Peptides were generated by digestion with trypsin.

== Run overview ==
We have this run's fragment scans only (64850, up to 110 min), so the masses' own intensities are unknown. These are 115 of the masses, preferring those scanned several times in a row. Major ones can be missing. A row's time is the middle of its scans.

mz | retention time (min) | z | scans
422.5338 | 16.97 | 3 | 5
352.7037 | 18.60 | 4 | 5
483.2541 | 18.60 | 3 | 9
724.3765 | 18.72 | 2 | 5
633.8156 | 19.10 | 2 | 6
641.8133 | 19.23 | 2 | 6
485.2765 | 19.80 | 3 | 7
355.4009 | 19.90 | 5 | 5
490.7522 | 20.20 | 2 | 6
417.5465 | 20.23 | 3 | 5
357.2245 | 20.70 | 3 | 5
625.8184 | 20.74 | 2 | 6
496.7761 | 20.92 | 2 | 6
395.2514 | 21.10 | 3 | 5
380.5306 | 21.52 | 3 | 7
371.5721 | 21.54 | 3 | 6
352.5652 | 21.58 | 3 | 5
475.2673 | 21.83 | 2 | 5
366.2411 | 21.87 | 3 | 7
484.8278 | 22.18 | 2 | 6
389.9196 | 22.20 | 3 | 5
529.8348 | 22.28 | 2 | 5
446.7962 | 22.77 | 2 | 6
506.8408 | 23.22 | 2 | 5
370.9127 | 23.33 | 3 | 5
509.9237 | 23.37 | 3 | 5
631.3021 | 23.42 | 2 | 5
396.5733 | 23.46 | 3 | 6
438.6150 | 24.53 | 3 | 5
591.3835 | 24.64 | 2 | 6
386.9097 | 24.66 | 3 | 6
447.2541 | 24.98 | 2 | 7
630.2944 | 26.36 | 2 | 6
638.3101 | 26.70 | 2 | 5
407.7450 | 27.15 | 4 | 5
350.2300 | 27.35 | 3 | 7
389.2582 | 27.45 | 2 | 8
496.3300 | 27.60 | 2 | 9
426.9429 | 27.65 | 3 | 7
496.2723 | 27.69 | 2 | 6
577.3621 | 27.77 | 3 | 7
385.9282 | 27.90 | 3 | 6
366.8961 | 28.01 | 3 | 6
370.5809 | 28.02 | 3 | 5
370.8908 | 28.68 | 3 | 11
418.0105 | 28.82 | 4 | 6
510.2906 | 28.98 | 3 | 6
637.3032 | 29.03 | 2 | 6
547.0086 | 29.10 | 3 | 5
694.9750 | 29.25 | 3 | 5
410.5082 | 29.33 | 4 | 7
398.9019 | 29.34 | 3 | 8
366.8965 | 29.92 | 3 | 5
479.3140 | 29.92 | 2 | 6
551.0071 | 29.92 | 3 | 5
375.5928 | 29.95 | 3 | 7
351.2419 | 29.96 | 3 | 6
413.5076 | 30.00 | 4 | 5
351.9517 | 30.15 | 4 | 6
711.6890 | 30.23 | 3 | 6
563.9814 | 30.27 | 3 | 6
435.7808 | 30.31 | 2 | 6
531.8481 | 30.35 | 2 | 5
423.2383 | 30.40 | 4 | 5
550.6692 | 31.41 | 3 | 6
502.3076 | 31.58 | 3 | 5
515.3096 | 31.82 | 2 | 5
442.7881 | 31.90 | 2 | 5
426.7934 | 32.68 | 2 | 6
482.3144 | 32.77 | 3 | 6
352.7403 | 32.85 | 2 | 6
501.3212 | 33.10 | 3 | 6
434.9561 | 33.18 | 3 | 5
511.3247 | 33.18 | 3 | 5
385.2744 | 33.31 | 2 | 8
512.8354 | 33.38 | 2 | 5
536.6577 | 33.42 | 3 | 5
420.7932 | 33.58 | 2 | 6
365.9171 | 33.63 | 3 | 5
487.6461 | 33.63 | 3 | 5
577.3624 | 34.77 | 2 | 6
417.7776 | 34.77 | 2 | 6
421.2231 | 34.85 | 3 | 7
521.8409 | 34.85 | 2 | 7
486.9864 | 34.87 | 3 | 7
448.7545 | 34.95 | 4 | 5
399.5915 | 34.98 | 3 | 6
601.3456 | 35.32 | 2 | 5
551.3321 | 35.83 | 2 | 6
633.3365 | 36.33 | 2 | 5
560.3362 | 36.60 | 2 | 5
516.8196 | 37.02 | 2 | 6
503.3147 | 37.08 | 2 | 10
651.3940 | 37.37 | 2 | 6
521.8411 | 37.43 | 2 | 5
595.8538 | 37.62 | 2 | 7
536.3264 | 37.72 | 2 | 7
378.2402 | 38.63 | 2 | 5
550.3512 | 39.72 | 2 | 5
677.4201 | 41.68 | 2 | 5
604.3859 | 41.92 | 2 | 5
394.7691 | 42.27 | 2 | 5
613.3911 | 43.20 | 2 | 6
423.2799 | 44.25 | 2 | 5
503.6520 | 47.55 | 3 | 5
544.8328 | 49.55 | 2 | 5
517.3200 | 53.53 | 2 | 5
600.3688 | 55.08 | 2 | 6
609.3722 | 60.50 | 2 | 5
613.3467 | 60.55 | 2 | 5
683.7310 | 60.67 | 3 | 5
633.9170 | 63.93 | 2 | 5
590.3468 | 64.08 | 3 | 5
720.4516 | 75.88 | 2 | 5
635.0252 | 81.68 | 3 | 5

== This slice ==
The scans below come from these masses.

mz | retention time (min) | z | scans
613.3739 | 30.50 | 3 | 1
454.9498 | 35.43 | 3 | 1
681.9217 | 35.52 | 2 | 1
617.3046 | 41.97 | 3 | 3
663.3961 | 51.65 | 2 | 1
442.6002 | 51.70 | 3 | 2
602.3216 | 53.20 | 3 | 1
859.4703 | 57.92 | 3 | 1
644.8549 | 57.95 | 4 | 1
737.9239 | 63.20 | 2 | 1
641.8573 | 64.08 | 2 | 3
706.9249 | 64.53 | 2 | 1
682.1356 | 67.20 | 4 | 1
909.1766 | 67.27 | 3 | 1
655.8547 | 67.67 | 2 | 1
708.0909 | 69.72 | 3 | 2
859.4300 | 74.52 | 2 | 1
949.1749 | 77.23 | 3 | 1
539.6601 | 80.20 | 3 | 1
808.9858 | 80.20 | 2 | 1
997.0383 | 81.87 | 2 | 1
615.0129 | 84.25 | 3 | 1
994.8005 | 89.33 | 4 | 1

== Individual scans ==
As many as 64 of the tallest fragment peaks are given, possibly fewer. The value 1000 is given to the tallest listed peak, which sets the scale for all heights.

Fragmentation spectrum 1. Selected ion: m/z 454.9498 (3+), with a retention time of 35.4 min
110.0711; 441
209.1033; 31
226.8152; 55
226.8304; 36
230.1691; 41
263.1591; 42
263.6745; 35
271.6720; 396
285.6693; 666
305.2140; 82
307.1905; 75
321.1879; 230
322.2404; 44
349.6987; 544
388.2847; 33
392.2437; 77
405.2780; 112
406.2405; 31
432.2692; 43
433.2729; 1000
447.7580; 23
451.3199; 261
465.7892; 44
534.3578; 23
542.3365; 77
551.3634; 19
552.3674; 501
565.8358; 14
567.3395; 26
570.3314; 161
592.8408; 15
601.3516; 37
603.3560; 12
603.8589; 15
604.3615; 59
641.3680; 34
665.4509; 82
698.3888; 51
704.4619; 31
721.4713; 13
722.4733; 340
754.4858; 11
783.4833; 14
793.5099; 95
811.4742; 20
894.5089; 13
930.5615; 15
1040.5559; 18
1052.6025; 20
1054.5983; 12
Annotated peaks:
- 110.0711: immonium H
- 209.1033: internal HA
- 285.6693: b2++
- 305.2140: intact tag
- 321.1879: b3++
- 349.6987: b4++
- 405.2780: a1+
- 406.2405: b5++
- 433.2729: b1+
- 447.7580: b6-H2O++
- 451.3199: y1+
- 465.7892: y6++
- 534.3578: y2-H2O+
- 542.3365: a2+
- 552.3674: y2+
- 570.3314: b2+
- 641.3680: b3+
- 665.4509: y3+
- 698.3888: b4+
- 704.4619: y4-H2O+
- 722.4733: y4+
- 783.4833: a5+
- 793.5099: y5+
- 811.4742: b5+
- 894.5089: b6-H2O+
- 930.5615: y6+
Likeliest peptide: (+304.21)-QHAGLTK(+304.21) - firm, 99%

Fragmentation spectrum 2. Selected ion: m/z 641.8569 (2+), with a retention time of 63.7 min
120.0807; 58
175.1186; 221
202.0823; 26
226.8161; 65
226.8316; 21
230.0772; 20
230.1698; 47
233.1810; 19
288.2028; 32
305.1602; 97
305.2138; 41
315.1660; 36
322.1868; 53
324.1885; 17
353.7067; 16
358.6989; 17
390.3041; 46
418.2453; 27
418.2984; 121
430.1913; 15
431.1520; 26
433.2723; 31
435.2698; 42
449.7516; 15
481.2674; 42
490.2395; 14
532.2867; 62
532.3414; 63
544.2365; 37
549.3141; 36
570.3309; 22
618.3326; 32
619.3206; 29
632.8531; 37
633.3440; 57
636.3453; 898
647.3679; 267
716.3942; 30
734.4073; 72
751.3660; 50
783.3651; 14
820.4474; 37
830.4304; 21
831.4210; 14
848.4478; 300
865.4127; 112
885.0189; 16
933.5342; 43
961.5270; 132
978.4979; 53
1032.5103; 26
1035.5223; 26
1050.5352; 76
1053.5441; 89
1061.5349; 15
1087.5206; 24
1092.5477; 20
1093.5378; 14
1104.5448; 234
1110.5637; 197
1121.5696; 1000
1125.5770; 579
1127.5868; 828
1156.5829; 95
Annotated peaks:
- 120.0807: immonium F
- 175.1186: y1+
- 202.0823: internal SN
- 230.0772: internal ND
- 305.1602: y2-NH3+
- 305.2138: intact tag
- 315.1660: internal SNL
- 322.1868: y2+
- 390.3041: a1+
- 418.2453: y3-NH3+
- 418.2984: b1+
- 430.1913: internal DSNL
- 431.1520: internal NDSN
- 435.2698: y3+
- 532.2867: y4-NH3+
- 532.3414: b2+
- 549.3141: y4+
- 618.3326: y5-H2O+
- 619.3206: y5-NH3+
- 632.8531: precursor-H2O++
- 633.3440: precursor-NH3++
- 636.3453: y5+
- 647.3679: b3+
- 716.3942: b4-H2O+
- 751.3660: y6+
- 820.4474: a5+
- 830.4304: b5-H2O+
- 831.4210: b5-NH3+
- 848.4478: b5+
- 865.4127: y7+
- 933.5342: a6+
- 961.5270: b6+
Likeliest peptide: (+304.21)-LNDSNLFR - firm, 99%

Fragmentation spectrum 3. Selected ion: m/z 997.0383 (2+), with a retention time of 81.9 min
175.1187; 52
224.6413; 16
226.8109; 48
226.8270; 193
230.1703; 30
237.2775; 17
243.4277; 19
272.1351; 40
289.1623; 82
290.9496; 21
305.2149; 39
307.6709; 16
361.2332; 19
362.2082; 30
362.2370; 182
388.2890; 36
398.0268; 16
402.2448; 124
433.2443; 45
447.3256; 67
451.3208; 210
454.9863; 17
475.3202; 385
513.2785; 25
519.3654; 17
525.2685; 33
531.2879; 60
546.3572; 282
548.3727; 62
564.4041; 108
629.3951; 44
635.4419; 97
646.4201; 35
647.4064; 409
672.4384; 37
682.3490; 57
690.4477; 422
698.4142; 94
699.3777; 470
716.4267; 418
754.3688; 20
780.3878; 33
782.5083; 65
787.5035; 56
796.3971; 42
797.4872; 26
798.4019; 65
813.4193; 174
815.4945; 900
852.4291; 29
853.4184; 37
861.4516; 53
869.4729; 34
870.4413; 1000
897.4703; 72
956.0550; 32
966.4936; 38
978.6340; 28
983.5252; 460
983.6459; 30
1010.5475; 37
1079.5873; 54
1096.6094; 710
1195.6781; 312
Annotated peaks:
- 175.1187: y1+
- 272.1351: y2-NH3+
- 289.1623: y2+
- 305.2149: intact tag
- 362.2370: b1+
- 402.2448: y3+
- 447.3256: a2+
- 475.3202: b2+
- 513.2785: y4-H2O+
- 525.2685: internal PAEIN
- 531.2879: y4+
- 546.3572: b3+
- 629.3951: b4-H2O+
- 647.4064: b4+
- 682.3490: y6-NH3+
- 699.3777: y6+
- 780.3878: b5-H2O+
- 796.3971: y7-NH3+
- 798.4019: b5+
- 813.4193: y7+
- 852.4291: y8-H2O+
- 853.4184: y8-NH3+
- 869.4729: a6+
- 870.4413: y8+
- 897.4703: b6+
- 966.4936: y9-NH3+
- 983.5252: y9+
- 1010.5475: b7+
- 1079.5873: y10-NH3+
- 1096.6094: y10+
- 1195.6781: y11+
Likeliest peptide: (+304.21)-GIATC(+47.98)VLLGNPAEINR - good, 90%

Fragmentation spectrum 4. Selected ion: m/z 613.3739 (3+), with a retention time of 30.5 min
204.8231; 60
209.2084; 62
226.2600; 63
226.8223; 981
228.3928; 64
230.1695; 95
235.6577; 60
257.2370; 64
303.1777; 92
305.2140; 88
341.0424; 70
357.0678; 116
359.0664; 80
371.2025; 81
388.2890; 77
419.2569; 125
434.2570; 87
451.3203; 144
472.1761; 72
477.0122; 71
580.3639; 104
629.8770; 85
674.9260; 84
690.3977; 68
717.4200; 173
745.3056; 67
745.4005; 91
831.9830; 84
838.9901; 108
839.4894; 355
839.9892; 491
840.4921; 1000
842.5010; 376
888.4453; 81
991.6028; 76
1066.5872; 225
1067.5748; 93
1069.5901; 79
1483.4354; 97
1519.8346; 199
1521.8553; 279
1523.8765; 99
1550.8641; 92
Annotated peaks:
- 305.2140: intact tag
- 419.2569: b1+
- 451.3203: y1+
- 580.3639: y2+
- 629.8770: b7++
- 717.4200: y3+
Likeliest peptide: (+304.21)-NAGAAK(+304.21)HEK(+304.21) - good, 90%

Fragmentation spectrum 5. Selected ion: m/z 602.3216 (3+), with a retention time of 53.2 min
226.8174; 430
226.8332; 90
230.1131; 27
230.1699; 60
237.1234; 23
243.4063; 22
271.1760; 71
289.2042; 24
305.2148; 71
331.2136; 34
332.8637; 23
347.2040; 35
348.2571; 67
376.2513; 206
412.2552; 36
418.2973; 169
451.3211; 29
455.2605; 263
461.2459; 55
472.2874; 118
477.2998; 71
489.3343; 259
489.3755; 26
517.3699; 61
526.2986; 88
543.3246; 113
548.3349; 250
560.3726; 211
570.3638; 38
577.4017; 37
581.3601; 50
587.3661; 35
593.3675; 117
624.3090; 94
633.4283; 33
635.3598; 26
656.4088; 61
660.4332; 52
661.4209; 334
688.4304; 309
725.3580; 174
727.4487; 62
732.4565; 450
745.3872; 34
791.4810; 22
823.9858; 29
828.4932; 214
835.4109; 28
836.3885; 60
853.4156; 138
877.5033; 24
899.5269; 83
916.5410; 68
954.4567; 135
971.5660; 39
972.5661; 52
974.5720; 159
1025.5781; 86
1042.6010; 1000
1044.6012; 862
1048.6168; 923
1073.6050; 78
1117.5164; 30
Annotated peaks:
- 305.2148: intact tag
- 347.2040: y3+
- 418.2973: b1+
- 461.2459: y4+
- 489.3343: b2+
- 560.3726: b3+
- 624.3090: y5+
- 660.4332: a4+
- 688.4304: b4+
- 725.3580: y6+
- 835.4109: y7-H2O+
- 836.3885: y7-NH3+
- 853.4156: y7+
- 954.4567: y8+
- 1117.5164: y9+
Likeliest peptide: (+304.21)-LAAQYTQTYNATR - firm, 99%

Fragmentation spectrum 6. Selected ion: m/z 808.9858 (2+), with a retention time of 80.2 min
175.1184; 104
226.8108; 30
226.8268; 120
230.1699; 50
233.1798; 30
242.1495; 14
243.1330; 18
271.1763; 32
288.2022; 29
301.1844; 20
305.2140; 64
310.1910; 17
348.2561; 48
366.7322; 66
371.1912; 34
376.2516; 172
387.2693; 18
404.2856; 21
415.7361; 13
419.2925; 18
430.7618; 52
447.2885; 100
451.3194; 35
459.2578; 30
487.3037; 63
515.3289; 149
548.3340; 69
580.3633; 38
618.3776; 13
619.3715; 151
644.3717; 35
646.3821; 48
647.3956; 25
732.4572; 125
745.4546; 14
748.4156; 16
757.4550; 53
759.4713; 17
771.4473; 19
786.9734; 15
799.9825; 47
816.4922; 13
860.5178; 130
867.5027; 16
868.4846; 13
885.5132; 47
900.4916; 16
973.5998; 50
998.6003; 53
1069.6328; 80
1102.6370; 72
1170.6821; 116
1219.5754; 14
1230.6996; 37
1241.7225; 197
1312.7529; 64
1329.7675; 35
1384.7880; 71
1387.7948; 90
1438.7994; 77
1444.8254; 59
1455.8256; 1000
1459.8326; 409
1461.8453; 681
Annotated peaks:
- 175.1184: y1+
- 271.1763: y2-NH3+
- 288.2022: y2+
- 305.2140: intact tag
- 348.2561: a1+
- 371.1912: internal QLE
- 376.2516: b1+
- 387.2693: y3+
- 419.2925: a2+
- 447.2885: b2+
- 515.3289: y4+
- 548.3340: b3+
- 619.3715: b4+
- 644.3717: y5+
- 732.4572: b5+
- 757.4550: y6+
- 799.9825: precursor-H2O++
- 860.5178: b6+
- 867.5027: y7-H2O+
- 868.4846: y7-NH3+
- 885.5132: y7+
- 973.5998: b7+
- 998.6003: y8+
- 1069.6328: y9+
- 1102.6370: b8+
- 1170.6821: y10+
- 1230.6996: b9+
- 1241.7225: y11+
- 1312.7529: b10-NH3+
- 1329.7675: b10+
Likeliest peptide: (+304.21)-AATALQLEQVLR - firm, 99%

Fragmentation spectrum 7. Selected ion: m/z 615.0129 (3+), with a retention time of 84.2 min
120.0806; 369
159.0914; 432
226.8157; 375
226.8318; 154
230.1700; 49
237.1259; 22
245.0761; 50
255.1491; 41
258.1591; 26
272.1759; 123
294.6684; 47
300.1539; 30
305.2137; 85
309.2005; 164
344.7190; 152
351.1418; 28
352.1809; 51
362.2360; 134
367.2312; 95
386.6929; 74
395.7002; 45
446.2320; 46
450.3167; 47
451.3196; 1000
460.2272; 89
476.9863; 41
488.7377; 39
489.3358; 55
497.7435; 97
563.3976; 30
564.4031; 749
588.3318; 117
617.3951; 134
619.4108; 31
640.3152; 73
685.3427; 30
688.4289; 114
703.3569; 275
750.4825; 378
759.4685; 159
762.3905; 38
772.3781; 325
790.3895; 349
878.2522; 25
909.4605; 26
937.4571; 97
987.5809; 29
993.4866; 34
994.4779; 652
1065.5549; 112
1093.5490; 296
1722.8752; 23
Annotated peaks:
- 120.0806: immonium F
- 159.0914: immonium W
- 245.0761: internal ED
- 305.2137: intact tag
- 362.2360: b1+
- 367.2312: y3-NH3++
- 451.3196: y1+
- 564.4031: y2+
- 588.3318: b3+
- 685.3427: b4-H2O+
- 703.3569: b4+
- 750.4825: y3+
- 762.3905: a5+
- 772.3781: b5-H2O+
- 790.3895: b5+
- 909.4605: a6+
- 937.4571: b6+
- 994.4779: b7+
- 1065.5549: a8+
- 1093.5490: b8+
Likeliest peptide: (+304.21)-GPEDSFGVWLK(+304.21) - firm, 99%

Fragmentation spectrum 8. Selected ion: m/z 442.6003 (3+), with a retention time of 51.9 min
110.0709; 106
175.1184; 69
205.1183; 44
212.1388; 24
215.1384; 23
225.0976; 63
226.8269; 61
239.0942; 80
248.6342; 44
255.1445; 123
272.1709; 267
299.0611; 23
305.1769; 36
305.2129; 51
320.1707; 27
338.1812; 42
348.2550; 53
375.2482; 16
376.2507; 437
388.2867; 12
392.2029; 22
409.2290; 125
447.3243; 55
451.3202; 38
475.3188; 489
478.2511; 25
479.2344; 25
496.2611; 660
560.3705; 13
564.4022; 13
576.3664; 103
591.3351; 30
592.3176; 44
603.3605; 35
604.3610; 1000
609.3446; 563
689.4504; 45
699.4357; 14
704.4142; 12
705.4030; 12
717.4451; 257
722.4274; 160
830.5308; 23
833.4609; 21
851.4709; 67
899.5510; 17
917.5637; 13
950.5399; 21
Annotated peaks:
- 110.0709: immonium H
- 175.1184: y1+
- 205.1183: y3++
- 225.0976: internal SH
- 248.6342: y4++
- 255.1445: y2-NH3+
- 272.1709: y2+
- 305.1769: y5++
- 305.2129: intact tag
- 320.1707: internal LSH-H2O
- 338.1812: internal LSH
- 348.2550: a1+
- 376.2507: b1+
- 392.2029: y3-NH3+
- 409.2290: y3+
- 447.3243: a2+
- 475.3188: b2+
- 478.2511: y4-H2O+
- 479.2344: y4-NH3+
- 496.2611: y4+
- 576.3664: a3+
- 591.3351: y5-H2O+
- 592.3176: y5-NH3+
- 604.3610: b3+
- 609.3446: y5+
- 689.4504: a4+
- 699.4357: b4-H2O+
- 704.4142: y6-H2O+
- 705.4030: y6-NH3+
- 717.4451: b4+
- 722.4274: y6+
- 830.5308: b5+
- 833.4609: y7-H2O+
- 851.4709: y7+
- 899.5510: b6-H2O+
- 917.5637: b6+
- 950.5399: y8+
Likeliest peptide: (+304.21)-AVEILSHPR - firm, 99%

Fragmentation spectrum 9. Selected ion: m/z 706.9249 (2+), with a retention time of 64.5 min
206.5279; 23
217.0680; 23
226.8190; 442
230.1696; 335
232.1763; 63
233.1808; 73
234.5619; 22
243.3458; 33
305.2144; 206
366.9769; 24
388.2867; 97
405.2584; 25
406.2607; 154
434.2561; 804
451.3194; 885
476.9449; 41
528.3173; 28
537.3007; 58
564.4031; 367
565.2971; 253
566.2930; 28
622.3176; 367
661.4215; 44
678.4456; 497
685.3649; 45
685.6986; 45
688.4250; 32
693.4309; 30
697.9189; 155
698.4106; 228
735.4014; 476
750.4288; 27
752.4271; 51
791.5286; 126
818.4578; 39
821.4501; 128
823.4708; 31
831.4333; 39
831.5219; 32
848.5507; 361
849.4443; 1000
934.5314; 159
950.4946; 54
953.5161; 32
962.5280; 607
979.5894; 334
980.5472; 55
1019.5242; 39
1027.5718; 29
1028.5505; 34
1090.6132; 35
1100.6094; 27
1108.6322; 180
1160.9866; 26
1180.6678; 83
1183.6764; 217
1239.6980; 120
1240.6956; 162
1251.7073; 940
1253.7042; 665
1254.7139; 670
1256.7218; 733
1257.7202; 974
Annotated peaks:
- 305.2144: intact tag
- 406.2607: a1+
- 434.2561: b1+
- 451.3194: y1+
- 537.3007: a2+
- 564.4031: y2+
- 565.2971: b2+
- 622.3176: b3+
- 661.4215: y3-NH3+
- 678.4456: y3+
- 697.9189: precursor-H2O++
- 698.4106: precursor-NH3++
- 735.4014: b4+
- 791.5286: y4+
- 821.4501: a5+
- 831.4333: b5-H2O+
- 831.5219: y5-NH3+
- 848.5507: y5+
- 849.4443: b5+
- 934.5314: a6+
- 962.5280: b6+
- 979.5894: y6+
Likeliest peptide: (+304.21)-EMGLNIK(+304.21) - firm, 99%

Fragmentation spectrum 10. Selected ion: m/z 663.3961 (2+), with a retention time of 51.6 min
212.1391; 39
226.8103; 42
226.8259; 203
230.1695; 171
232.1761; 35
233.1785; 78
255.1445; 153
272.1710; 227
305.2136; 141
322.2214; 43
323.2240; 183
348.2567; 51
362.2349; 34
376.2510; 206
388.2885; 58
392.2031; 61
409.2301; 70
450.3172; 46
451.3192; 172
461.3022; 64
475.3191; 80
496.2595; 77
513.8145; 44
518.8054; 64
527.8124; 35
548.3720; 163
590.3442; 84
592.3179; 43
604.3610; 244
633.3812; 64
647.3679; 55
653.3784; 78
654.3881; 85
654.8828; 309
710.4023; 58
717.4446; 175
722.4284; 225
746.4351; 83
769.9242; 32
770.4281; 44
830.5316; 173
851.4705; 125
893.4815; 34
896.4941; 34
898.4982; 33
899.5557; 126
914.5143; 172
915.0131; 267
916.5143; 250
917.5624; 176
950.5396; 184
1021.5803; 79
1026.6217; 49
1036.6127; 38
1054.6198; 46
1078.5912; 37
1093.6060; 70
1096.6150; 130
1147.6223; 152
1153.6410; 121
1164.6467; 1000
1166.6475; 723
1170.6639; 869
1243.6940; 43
The same neutral mass as scan 8, at another charge and at about the same time. The peaks in common include scan 8's b5+, b6+, y2+, y3+, y4+, y6+, y7+ and y8+.
Annotated peaks:
- 255.1445: y2-NH3+
- 272.1710: y2+
- 305.2136: intact tag
- 348.2567: a1+
- 376.2510: b1+
- 392.2031: y3-NH3+
- 409.2301: y3+
- 475.3191: b2+
- 496.2595: y4+
- 518.8054: b7-H2O++
- 527.8124: b7++
- 592.3179: y5-NH3+
- 604.3610: b3+
- 654.3881: precursor-H2O++
- 654.8828: precursor-NH3++
- 717.4446: b4+
- 722.4284: y6+
- 830.5316: b5+
- 851.4705: y7+
- 899.5557: b6-H2O+
- 917.5624: b6+
- 950.5396: y8+
- 1026.6217: a7+
- 1036.6127: b7-H2O+
- 1054.6198: b7+
Likeliest peptide: (+304.21)-AVEILSHPR - firm, 99%

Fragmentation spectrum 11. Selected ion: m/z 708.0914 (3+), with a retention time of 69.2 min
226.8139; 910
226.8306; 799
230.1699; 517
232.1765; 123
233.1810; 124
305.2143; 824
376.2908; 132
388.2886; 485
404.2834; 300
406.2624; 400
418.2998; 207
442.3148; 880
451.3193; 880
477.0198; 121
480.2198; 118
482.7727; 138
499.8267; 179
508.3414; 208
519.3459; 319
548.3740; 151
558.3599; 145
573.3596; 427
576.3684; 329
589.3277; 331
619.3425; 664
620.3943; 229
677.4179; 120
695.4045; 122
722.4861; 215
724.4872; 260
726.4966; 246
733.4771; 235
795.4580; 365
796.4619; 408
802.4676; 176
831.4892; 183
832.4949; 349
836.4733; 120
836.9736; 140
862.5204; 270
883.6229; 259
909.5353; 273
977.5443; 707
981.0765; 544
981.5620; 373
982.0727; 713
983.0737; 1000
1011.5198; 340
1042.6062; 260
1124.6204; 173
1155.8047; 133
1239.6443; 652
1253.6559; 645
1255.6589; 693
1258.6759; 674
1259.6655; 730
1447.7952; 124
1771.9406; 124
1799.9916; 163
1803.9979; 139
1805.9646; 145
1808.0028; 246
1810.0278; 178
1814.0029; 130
Annotated peaks:
- 305.2143: intact tag
- 406.2624: b1+
- 442.3148: y2++
- 451.3193: y1+
- 499.8267: y3++
- 519.3459: b2+
- 573.3596: y4++
- 620.3943: b3+
- 695.4045: y6++
- 733.4771: b4+
- 802.4676: y8++
- 836.4733: b9++
- 836.9736: b9++ 13C
- 862.5204: b5+
- 883.6229: y2+
- 977.5443: b6+
- 1124.6204: b7+
- 1239.6443: b8+
Likeliest peptide: (+304.21)-TITLEDFN(+0.98)K(+304.21)K(+304.21) - firm, 99%

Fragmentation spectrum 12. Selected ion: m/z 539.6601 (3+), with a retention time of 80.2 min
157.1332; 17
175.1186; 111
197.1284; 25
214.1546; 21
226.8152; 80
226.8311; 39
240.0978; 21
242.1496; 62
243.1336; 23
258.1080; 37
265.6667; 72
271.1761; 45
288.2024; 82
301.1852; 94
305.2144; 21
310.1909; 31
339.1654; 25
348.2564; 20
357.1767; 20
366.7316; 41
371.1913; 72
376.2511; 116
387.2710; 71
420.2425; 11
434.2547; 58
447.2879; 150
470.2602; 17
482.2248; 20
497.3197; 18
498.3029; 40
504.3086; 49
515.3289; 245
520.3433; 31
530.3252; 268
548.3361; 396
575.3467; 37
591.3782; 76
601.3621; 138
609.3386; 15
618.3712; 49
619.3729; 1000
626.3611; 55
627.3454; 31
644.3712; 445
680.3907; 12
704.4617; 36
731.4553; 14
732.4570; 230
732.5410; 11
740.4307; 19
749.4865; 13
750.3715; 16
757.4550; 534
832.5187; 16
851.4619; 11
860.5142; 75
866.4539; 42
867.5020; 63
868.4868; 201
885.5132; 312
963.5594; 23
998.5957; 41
The same neutral mass as scan 6, in a different charge state and at about the same time. The peaks in common include that scan's y1+, y2+, y3+, y4+, y5+, y6+, y7+ and y8+.
Annotated peaks:
- 175.1186: y1+
- 214.1546: internal LQ-CO
- 240.0978: internal EQ-H2O
- 242.1496: internal LQ
- 243.1336: internal LE
- 258.1080: internal EQ
- 271.1761: y2-NH3+
- 288.2024: y2+
- 305.2144: intact tag
- 339.1654: internal EQV-H2O
- 348.2564: a1+
- 357.1767: internal EQV
- 371.1913: internal QLE
- 376.2511: b1+
- 387.2710: y3+
- 434.2547: y7-H2O++
- 447.2879: b2+
- 470.2602: internal LEQV
- 497.3197: y4-H2O+
- 498.3029: y4-NH3+
- 515.3289: y4+
- 520.3433: a3+
- 530.3252: b3-H2O+
- 548.3361: b3+
- 591.3782: a4+
- 601.3621: b4-H2O+
- 619.3729: b4+
- 626.3611: y5-H2O+
- 627.3454: y5-NH3+
- 644.3712: y5+
- 704.4617: a5+
- 732.4570: b5+
- 740.4307: y6-NH3+
- 757.4550: y6+
- 832.5187: a6+
- 860.5142: b6+
- 867.5020: y7-H2O+
- 868.4868: y7-NH3+
- 885.5132: y7+
- 998.5957: y8+
Likeliest peptide: (+304.21)-AATALQLEQVLR - firm, 99%

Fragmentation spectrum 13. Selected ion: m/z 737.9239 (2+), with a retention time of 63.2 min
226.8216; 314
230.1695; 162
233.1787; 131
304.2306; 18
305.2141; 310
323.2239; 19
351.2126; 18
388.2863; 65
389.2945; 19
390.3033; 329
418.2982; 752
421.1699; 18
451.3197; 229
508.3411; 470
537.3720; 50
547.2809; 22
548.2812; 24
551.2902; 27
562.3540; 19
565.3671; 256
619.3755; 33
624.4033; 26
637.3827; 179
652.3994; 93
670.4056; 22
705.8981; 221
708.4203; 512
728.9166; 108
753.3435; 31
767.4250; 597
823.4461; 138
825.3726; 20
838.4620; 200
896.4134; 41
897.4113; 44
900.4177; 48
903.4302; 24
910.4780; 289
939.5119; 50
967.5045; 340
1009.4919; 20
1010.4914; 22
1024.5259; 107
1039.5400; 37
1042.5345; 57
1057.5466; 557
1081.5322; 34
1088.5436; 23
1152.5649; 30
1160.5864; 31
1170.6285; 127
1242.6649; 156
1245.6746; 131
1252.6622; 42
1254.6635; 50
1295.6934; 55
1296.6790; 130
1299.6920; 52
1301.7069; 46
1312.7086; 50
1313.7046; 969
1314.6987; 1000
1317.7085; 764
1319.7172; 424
Annotated peaks:
- 305.2141: intact tag
- 390.3033: a1+
- 418.2982: b1+
- 421.1699: internal FSDA
- 451.3197: y1+
- 508.3411: y2+
- 537.3720: a2+
- 565.3671: b2+
- 619.3755: y3-H2O+
- 624.4033: a3+
- 637.3827: y3+
- 652.3994: b3+
- 708.4203: y4+
- 728.9166: precursor-H2O++
- 767.4250: b4+
- 823.4461: y5+
- 838.4620: b5+
- 910.4780: y6+
- 939.5119: a6+
- 967.5045: b6+
- 1024.5259: b7+
- 1039.5400: y7-H2O+
- 1057.5466: y7+
Likeliest peptide: (+304.21)-IFSDAEGK(+304.21) - firm, 99%

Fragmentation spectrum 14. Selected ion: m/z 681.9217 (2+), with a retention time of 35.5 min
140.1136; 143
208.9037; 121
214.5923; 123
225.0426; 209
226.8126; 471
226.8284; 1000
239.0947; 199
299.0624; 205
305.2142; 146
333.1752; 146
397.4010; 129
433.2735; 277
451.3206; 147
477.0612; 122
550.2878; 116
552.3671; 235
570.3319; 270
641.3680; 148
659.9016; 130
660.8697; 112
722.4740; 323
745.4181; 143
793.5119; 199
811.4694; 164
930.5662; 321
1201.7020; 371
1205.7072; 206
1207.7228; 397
Same neutral mass as scan 1, in a different charge state and at about the same time. Recurring here: that scan's b2+, b3+, b5+, y1+, y2+, y4+, y5+ and y6+.
Annotated peaks:
- 305.2142: intact tag
- 433.2735: b1+
- 451.3206: y1+
- 552.3671: y2+
- 570.3319: b2+
- 641.3680: b3+
- 722.4740: y4+
- 793.5119: y5+
- 811.4694: b5+
- 930.5662: y6+
Likeliest peptide: (+304.21)-QHAGLTK(+304.21) - firm, 99%

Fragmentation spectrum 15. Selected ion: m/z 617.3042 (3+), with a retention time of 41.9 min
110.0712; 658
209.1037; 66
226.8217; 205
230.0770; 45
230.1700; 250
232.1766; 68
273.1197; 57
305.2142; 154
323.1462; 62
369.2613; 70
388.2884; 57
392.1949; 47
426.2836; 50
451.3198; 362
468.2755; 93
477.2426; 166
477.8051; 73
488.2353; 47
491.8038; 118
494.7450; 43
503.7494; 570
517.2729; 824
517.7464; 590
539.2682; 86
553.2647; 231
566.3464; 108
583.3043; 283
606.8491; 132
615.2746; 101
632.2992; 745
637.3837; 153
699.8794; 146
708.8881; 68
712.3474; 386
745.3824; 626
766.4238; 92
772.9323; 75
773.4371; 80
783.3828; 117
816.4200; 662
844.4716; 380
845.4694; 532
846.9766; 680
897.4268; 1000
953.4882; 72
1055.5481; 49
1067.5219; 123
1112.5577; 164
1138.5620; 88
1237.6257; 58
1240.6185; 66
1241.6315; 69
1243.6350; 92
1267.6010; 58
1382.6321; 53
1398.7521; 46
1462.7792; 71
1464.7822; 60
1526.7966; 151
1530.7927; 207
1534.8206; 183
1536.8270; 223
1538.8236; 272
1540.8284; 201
Annotated peaks:
- 110.0712: immonium H
- 209.1037: internal HA
- 230.0770: internal N(+0.98)N
- 273.1197: y2-NH3+
- 305.2142: intact tag
- 323.1462: internal AGGH
- 468.2755: b1+
- 477.2426: y8++
- 517.2729: y4+
- 517.7464: b7++
- 553.2647: b8++
- 583.3043: b2+
- 615.2746: y5-NH3+
- 632.2992: y5+
- 712.3474: b3+
- 745.3824: y6+
- 783.3828: b4+
- 816.4200: y7+
- 897.4268: b6+
- 1067.5219: y10+
- 1138.5620: y11+
- 1267.6010: y12+
- 1382.6321: y13+
Likeliest peptide: (+304.21)-YDEAGGHAIN(+0.98)NIDR - firm, 98%

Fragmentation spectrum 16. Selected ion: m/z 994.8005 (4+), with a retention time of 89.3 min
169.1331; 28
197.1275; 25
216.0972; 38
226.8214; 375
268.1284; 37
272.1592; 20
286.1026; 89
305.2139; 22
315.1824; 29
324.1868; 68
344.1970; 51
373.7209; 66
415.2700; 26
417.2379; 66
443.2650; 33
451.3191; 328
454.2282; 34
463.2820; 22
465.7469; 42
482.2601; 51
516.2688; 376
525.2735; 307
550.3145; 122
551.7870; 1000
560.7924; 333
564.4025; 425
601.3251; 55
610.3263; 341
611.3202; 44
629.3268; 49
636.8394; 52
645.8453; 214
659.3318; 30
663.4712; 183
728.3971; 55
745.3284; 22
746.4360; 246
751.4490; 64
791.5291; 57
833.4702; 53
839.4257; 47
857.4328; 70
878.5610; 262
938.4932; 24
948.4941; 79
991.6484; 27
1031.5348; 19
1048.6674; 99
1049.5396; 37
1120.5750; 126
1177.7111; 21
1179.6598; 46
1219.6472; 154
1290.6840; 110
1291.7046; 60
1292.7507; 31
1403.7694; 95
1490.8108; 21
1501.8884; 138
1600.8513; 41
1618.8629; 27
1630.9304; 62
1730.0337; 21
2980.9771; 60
Annotated peaks:
- 169.1331: internal PV-CO
- 197.1275: internal PV
- 216.0972: internal SQ
- 272.1592: internal TAV
- 305.2139: intact tag
- 344.1970: internal PVF
- 443.2650: internal PVFV
- 451.3191: y1+
- 454.2282: internal EPLN
- 463.2820: b2+
- 482.2601: internal PTSPV
- 550.3145: b3+
- 564.4025: y2+
- 629.3268: internal PTSPVF
- 663.4712: y3+
- 746.4360: b5+
- 751.4490: y11++
- 791.5291: y4+
- 833.4702: b6+
- 878.5610: y5+
- 948.4941: b7+
- 991.6484: y6+
- 1031.5348: b8-H2O+
- 1048.6674: y7+
- 1049.5396: b8+
- 1120.5750: b9+
- 1177.7111: y8+
- 1179.6598: y19++
- 1219.6472: b10+
- 1290.6840: b11+
- 1403.7694: b12+
- 1490.8108: b13+
- 1501.8884: y11+
- 1600.8513: b14-H2O+
- 1618.8629: b14+
- 1630.9304: y12+
Likeliest peptide: (+304.21)-GTSPVSDTAVAISQPTSPVFVEPLNEGISQVLK(+304.21) - firm, 99%

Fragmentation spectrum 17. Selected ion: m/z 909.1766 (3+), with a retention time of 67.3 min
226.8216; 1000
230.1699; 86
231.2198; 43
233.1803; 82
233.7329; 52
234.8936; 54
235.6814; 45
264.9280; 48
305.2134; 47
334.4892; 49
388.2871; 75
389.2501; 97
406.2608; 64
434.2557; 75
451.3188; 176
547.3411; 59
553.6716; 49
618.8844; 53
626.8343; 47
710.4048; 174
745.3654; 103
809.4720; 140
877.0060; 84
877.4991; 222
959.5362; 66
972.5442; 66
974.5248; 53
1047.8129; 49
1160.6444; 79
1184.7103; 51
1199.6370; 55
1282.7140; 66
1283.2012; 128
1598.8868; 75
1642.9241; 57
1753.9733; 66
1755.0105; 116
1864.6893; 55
Annotated peaks:
- 305.2134: intact tag
- 389.2501: y3+
- 406.2608: a1+
- 434.2557: b1+
- 547.3411: b2+
- 710.4048: b3+
- 809.4720: b4+
- 877.0060: b10++
- 877.4991: y13++
- 972.5442: b5+
- 1753.9733: y13+
Likeliest peptide: (+304.21)-ELYVYPGGK(+304.21)HELINDTIR - good, 90%

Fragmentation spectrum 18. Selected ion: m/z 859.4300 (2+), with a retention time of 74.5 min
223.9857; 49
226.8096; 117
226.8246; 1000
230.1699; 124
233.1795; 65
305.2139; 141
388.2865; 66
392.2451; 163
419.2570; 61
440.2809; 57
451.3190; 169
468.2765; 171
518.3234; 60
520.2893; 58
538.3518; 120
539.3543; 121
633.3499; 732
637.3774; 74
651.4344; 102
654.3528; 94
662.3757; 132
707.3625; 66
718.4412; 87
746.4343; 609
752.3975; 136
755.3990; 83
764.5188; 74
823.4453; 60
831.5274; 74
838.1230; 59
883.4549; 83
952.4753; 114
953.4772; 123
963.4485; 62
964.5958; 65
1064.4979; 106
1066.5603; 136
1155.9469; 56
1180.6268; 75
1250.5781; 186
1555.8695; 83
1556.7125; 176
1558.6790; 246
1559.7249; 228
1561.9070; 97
Annotated peaks:
- 305.2139: intact tag
- 440.2809: a1+
- 468.2765: b1+
- 654.3528: b2+
- 755.3990: b3+
- 883.4549: b5+
- 963.4485: y9+
- 1064.4979: y10+
- 1250.5781: y11+
Likeliest peptide: (+304.21)-YWTAGMELASER - fair, 80%; else another sequence or form - speculative, 20%

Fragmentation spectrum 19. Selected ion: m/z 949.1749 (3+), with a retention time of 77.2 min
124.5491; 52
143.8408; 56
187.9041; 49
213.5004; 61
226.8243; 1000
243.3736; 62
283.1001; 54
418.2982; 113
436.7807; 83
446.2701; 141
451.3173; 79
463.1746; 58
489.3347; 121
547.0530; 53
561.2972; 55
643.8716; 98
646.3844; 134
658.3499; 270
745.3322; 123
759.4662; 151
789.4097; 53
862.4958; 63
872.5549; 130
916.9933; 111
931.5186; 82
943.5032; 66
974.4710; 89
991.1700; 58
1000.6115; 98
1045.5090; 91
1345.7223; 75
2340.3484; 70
Annotated peaks:
- 446.2701: y4+
- 561.2972: y5+
- 646.3844: b3+
- 658.3499: y6+
- 759.4662: b4+
- 872.5549: b5+
- 943.5032: precursor-NH3+++
- 974.4710: y9+
- 1000.6115: b6+
- 1045.5090: y10+
Likeliest peptide: (+304.21)-NQVLLQANTSVLSQANAMPN(+0.98)SALR - good, 90%

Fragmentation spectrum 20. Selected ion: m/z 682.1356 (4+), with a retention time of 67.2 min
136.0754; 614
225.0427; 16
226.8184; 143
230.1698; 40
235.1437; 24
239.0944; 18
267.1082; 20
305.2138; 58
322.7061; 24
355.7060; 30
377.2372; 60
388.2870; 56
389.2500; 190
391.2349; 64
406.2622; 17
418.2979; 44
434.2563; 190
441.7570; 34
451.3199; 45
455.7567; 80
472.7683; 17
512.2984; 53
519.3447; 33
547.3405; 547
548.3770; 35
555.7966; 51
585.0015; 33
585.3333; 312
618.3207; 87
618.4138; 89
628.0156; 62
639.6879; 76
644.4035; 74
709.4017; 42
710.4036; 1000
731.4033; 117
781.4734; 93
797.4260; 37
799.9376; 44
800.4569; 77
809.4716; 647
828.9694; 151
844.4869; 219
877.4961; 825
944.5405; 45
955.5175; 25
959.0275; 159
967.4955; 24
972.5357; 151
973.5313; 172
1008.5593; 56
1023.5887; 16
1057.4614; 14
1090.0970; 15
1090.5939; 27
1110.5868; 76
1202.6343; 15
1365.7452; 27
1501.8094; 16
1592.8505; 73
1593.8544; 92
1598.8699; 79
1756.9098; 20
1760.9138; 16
The same neutral mass as scan 17, at another charge and at about the same time. Recurring here: scan 17's b1+, b2+, b3+, b4+, b5+, y3+ and y13++.
Annotated peaks:
- 136.0754: immonium Y
- 267.1082: internal HE
- 305.2138: intact tag
- 389.2500: y3+
- 406.2622: a1+
- 434.2563: b1+
- 519.3447: a2+
- 547.3405: b2+
- 555.7966: y9++
- 585.0015: b10+++
- 585.3333: y13+++
- 618.3207: y5+
- 628.0156: b11+++
- 639.6879: y14+++
- 644.4035: internal PGGK(+304.21)
- 710.4036: b3+
- 731.4033: y6+
- 781.4734: a4+
- 800.4569: y11++
- 809.4716: b4+
- 828.9694: y12++
- 844.4869: y7+
- 877.4961: y13++
- 944.5405: a5+
- 955.5175: y8-H2O+
- 959.0275: y14++
- 972.5357: b5+
- 973.5313: y8+
- 1008.5593: y15++
- 1090.0970: y16++
- 1090.5939: y16++ 13C
- 1110.5868: y9+
Likeliest peptide: (+304.21)-ELYVYPGGK(+304.21)HELINDTIR - firm, 99%

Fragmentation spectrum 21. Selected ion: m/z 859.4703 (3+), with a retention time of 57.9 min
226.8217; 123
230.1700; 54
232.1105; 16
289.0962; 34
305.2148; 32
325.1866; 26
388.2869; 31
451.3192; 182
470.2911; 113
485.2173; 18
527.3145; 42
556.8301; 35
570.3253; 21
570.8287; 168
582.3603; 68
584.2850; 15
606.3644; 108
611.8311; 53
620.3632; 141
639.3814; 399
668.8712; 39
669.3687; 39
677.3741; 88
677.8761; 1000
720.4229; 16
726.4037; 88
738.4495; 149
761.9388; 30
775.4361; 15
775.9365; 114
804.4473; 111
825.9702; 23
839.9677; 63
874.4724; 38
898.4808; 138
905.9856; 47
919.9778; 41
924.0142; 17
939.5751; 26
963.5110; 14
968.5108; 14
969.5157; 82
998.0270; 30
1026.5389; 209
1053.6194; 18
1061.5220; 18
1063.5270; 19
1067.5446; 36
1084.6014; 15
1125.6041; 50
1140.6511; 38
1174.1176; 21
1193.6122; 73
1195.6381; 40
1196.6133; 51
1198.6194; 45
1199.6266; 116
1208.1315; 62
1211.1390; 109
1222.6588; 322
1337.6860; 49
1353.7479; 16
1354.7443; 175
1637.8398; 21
Annotated peaks:
- 289.0962: internal GAC(+57.02)
- 305.2148: intact tag
- 325.1866: internal PVGA
- 451.3192: y1+
- 470.2911: b3++
- 485.2173: internal PVGAC(+57.02)
- 527.3145: b4++
- 570.8287: b5++
- 582.3603: y2+
- 584.2850: internal PVGAC(+57.02)V
- 611.8311: y9++
- 620.3632: b6++
- 639.3814: y3+
- 668.8712: b7-H2O++
- 669.3687: b7-NH3++
- 677.8761: b7++
- 726.4037: b8++
- 738.4495: y4+
- 775.9365: b9++
- 804.4473: b10++
- 839.9677: b11++
- 898.4808: y5+
- 919.9778: b12++
- 939.5751: b3+
- 969.5157: y6+
- 998.0270: b14++
- 1026.5389: y7+
- 1053.6194: b4+
- 1125.6041: y8+
- 1140.6511: b5+
- 1222.6588: y9+
- 1337.6860: y10+
- 1354.7443: b7+
- 1637.8398: y13+
Likeliest peptide: (+304.21)-SK(+304.21)DNSVDPVGAC(+57.02)VGMK(+304.21) - firm, 99%

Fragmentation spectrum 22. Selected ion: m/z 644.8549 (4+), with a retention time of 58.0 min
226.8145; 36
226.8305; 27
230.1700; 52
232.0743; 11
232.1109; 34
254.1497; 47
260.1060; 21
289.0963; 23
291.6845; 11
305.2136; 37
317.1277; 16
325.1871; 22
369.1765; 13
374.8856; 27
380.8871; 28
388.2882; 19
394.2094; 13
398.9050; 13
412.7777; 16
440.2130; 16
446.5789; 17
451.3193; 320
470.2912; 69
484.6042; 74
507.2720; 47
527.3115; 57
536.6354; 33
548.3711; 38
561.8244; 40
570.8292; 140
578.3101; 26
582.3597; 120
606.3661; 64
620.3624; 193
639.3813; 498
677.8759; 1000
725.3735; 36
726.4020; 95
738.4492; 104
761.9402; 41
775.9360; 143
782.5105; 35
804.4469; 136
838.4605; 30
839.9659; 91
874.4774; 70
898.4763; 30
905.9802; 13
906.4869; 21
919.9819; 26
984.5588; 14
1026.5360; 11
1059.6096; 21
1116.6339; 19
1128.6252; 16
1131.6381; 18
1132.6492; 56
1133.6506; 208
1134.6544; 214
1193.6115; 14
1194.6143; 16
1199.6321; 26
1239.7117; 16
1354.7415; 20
Same neutral mass as scan 21, in a different charge state and at about the same time. Shared peaks include scan 21's b11++, b12++, y1+, y2+, y3+, y4+, y5+ and y7+.
Annotated peaks:
- 232.0743: internal AC(+57.02)
- 232.1109: internal C(+57.02)V-CO
- 254.1497: internal PVG
- 260.1060: internal C(+57.02)V
- 289.0963: internal GAC(+57.02)
- 291.6845: y2++
- 305.2136: intact tag
- 317.1277: internal C(+57.02)VG
- 325.1871: internal PVGA
- 369.1765: internal DPVG
- 412.7777: b2++
- 451.3193: y1+
- 470.2912: b3++
- 527.3115: b4++
- 561.8244: b5-H2O++
- 570.8292: b5++
- 582.3597: y2+
- 620.3624: b6++
- 639.3813: y3+
- 677.8759: b7++
- 726.4020: b8++
- 738.4492: y4+
- 775.9360: b9++
- 804.4469: b10++
- 839.9659: b11++
- 898.4763: y5+
- 919.9819: b12++
- 1026.5360: y7+
- 1239.7117: b6+
- 1354.7415: b7+
Likeliest peptide: (+304.21)-SK(+304.21)DNSVDPVGAC(+57.02)VGMK(+304.21) - firm, 99%

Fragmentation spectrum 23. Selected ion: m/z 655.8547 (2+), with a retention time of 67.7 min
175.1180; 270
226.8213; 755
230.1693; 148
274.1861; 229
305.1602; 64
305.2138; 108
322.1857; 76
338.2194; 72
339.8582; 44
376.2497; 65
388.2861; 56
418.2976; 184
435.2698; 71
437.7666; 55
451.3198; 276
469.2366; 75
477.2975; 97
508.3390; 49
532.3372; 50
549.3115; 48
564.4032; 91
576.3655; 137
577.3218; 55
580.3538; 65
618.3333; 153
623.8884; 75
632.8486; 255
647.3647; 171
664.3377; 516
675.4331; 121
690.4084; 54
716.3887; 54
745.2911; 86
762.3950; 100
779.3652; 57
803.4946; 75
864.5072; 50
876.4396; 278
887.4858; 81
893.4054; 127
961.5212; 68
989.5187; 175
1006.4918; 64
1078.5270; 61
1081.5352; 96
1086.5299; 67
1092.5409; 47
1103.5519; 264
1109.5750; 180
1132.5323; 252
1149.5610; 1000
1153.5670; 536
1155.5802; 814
Relative to scan 2, the neutral mass is about 28.00 Da heavier. Recurring here: that scan's b1+, b2+, b3+, y1+, y2+, y3+ and y4+. Shifted by that mass: that scan's b5+ to 876.4396, b6+ to 989.5187, y5+ to 664.3377, y6+ to 779.3652, y7+ to 893.4054.
Annotated peaks:
- 175.1180: y1+
- 305.1602: y2-NH3+
- 305.2138: intact tag
- 322.1857: y2+
- 418.2976: b1+
- 435.2698: y3+
- 532.3372: b2+
- 549.3115: y4+
- 647.3647: b3+
- 664.3377: y5+
- 762.3950: b4+
- 779.3652: y6+
- 876.4396: b5+
- 893.4054: y7+
- 961.5212: a6+
- 989.5187: b6+
Likeliest peptide: (+304.21)-LNDS(+27.99)NLFR - good, 90%

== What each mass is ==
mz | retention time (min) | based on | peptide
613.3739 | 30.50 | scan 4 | (+304.21)-NAGAAK(+304.21)HEK(+304.21)
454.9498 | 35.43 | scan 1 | (+304.21)-QHAGLTK(+304.21)
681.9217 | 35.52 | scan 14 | (+304.21)-QHAGLTK(+304.21)
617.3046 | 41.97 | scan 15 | (+304.21)-YDEAGGHAIN(+0.98)NIDR
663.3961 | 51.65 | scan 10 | (+304.21)-AVEILSHPR
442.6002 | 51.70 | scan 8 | (+304.21)-AVEILSHPR
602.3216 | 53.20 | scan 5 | (+304.21)-LAAQYTQTYNATR
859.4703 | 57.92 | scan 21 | (+304.21)-SK(+304.21)DNSVDPVGAC(+57.02)VGMK(+304.21)
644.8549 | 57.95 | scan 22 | (+304.21)-SK(+304.21)DNSVDPVGAC(+57.02)VGMK(+304.21)
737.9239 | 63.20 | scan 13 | (+304.21)-IFSDAEGK(+304.21)
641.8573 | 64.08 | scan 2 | (+304.21)-LNDSNLFR
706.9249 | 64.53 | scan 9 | (+304.21)-EMGLNIK(+304.21)
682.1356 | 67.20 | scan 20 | (+304.21)-ELYVYPGGK(+304.21)HELINDTIR
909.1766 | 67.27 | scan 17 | (+304.21)-ELYVYPGGK(+304.21)HELINDTIR
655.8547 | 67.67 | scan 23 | (+304.21)-LNDS(+27.99)NLFR
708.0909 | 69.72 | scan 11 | (+304.21)-TITLEDFN(+0.98)K(+304.21)K(+304.21)
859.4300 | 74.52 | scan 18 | (+304.21)-YWTAGMELASER (uncertain)
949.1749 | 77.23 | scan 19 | (+304.21)-NQVLLQANTSVLSQANAMPN(+0.98)SALR
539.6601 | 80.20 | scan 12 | (+304.21)-AATALQLEQVLR
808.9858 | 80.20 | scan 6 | (+304.21)-AATALQLEQVLR
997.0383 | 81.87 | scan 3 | (+304.21)-GIATC(+47.98)VLLGNPAEINR
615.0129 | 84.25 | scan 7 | (+304.21)-GPEDSFGVWLK(+304.21)
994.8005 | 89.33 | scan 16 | (+304.21)-GTSPVSDTAVAISQPTSPVFVEPLNEGISQVLK(+304.21)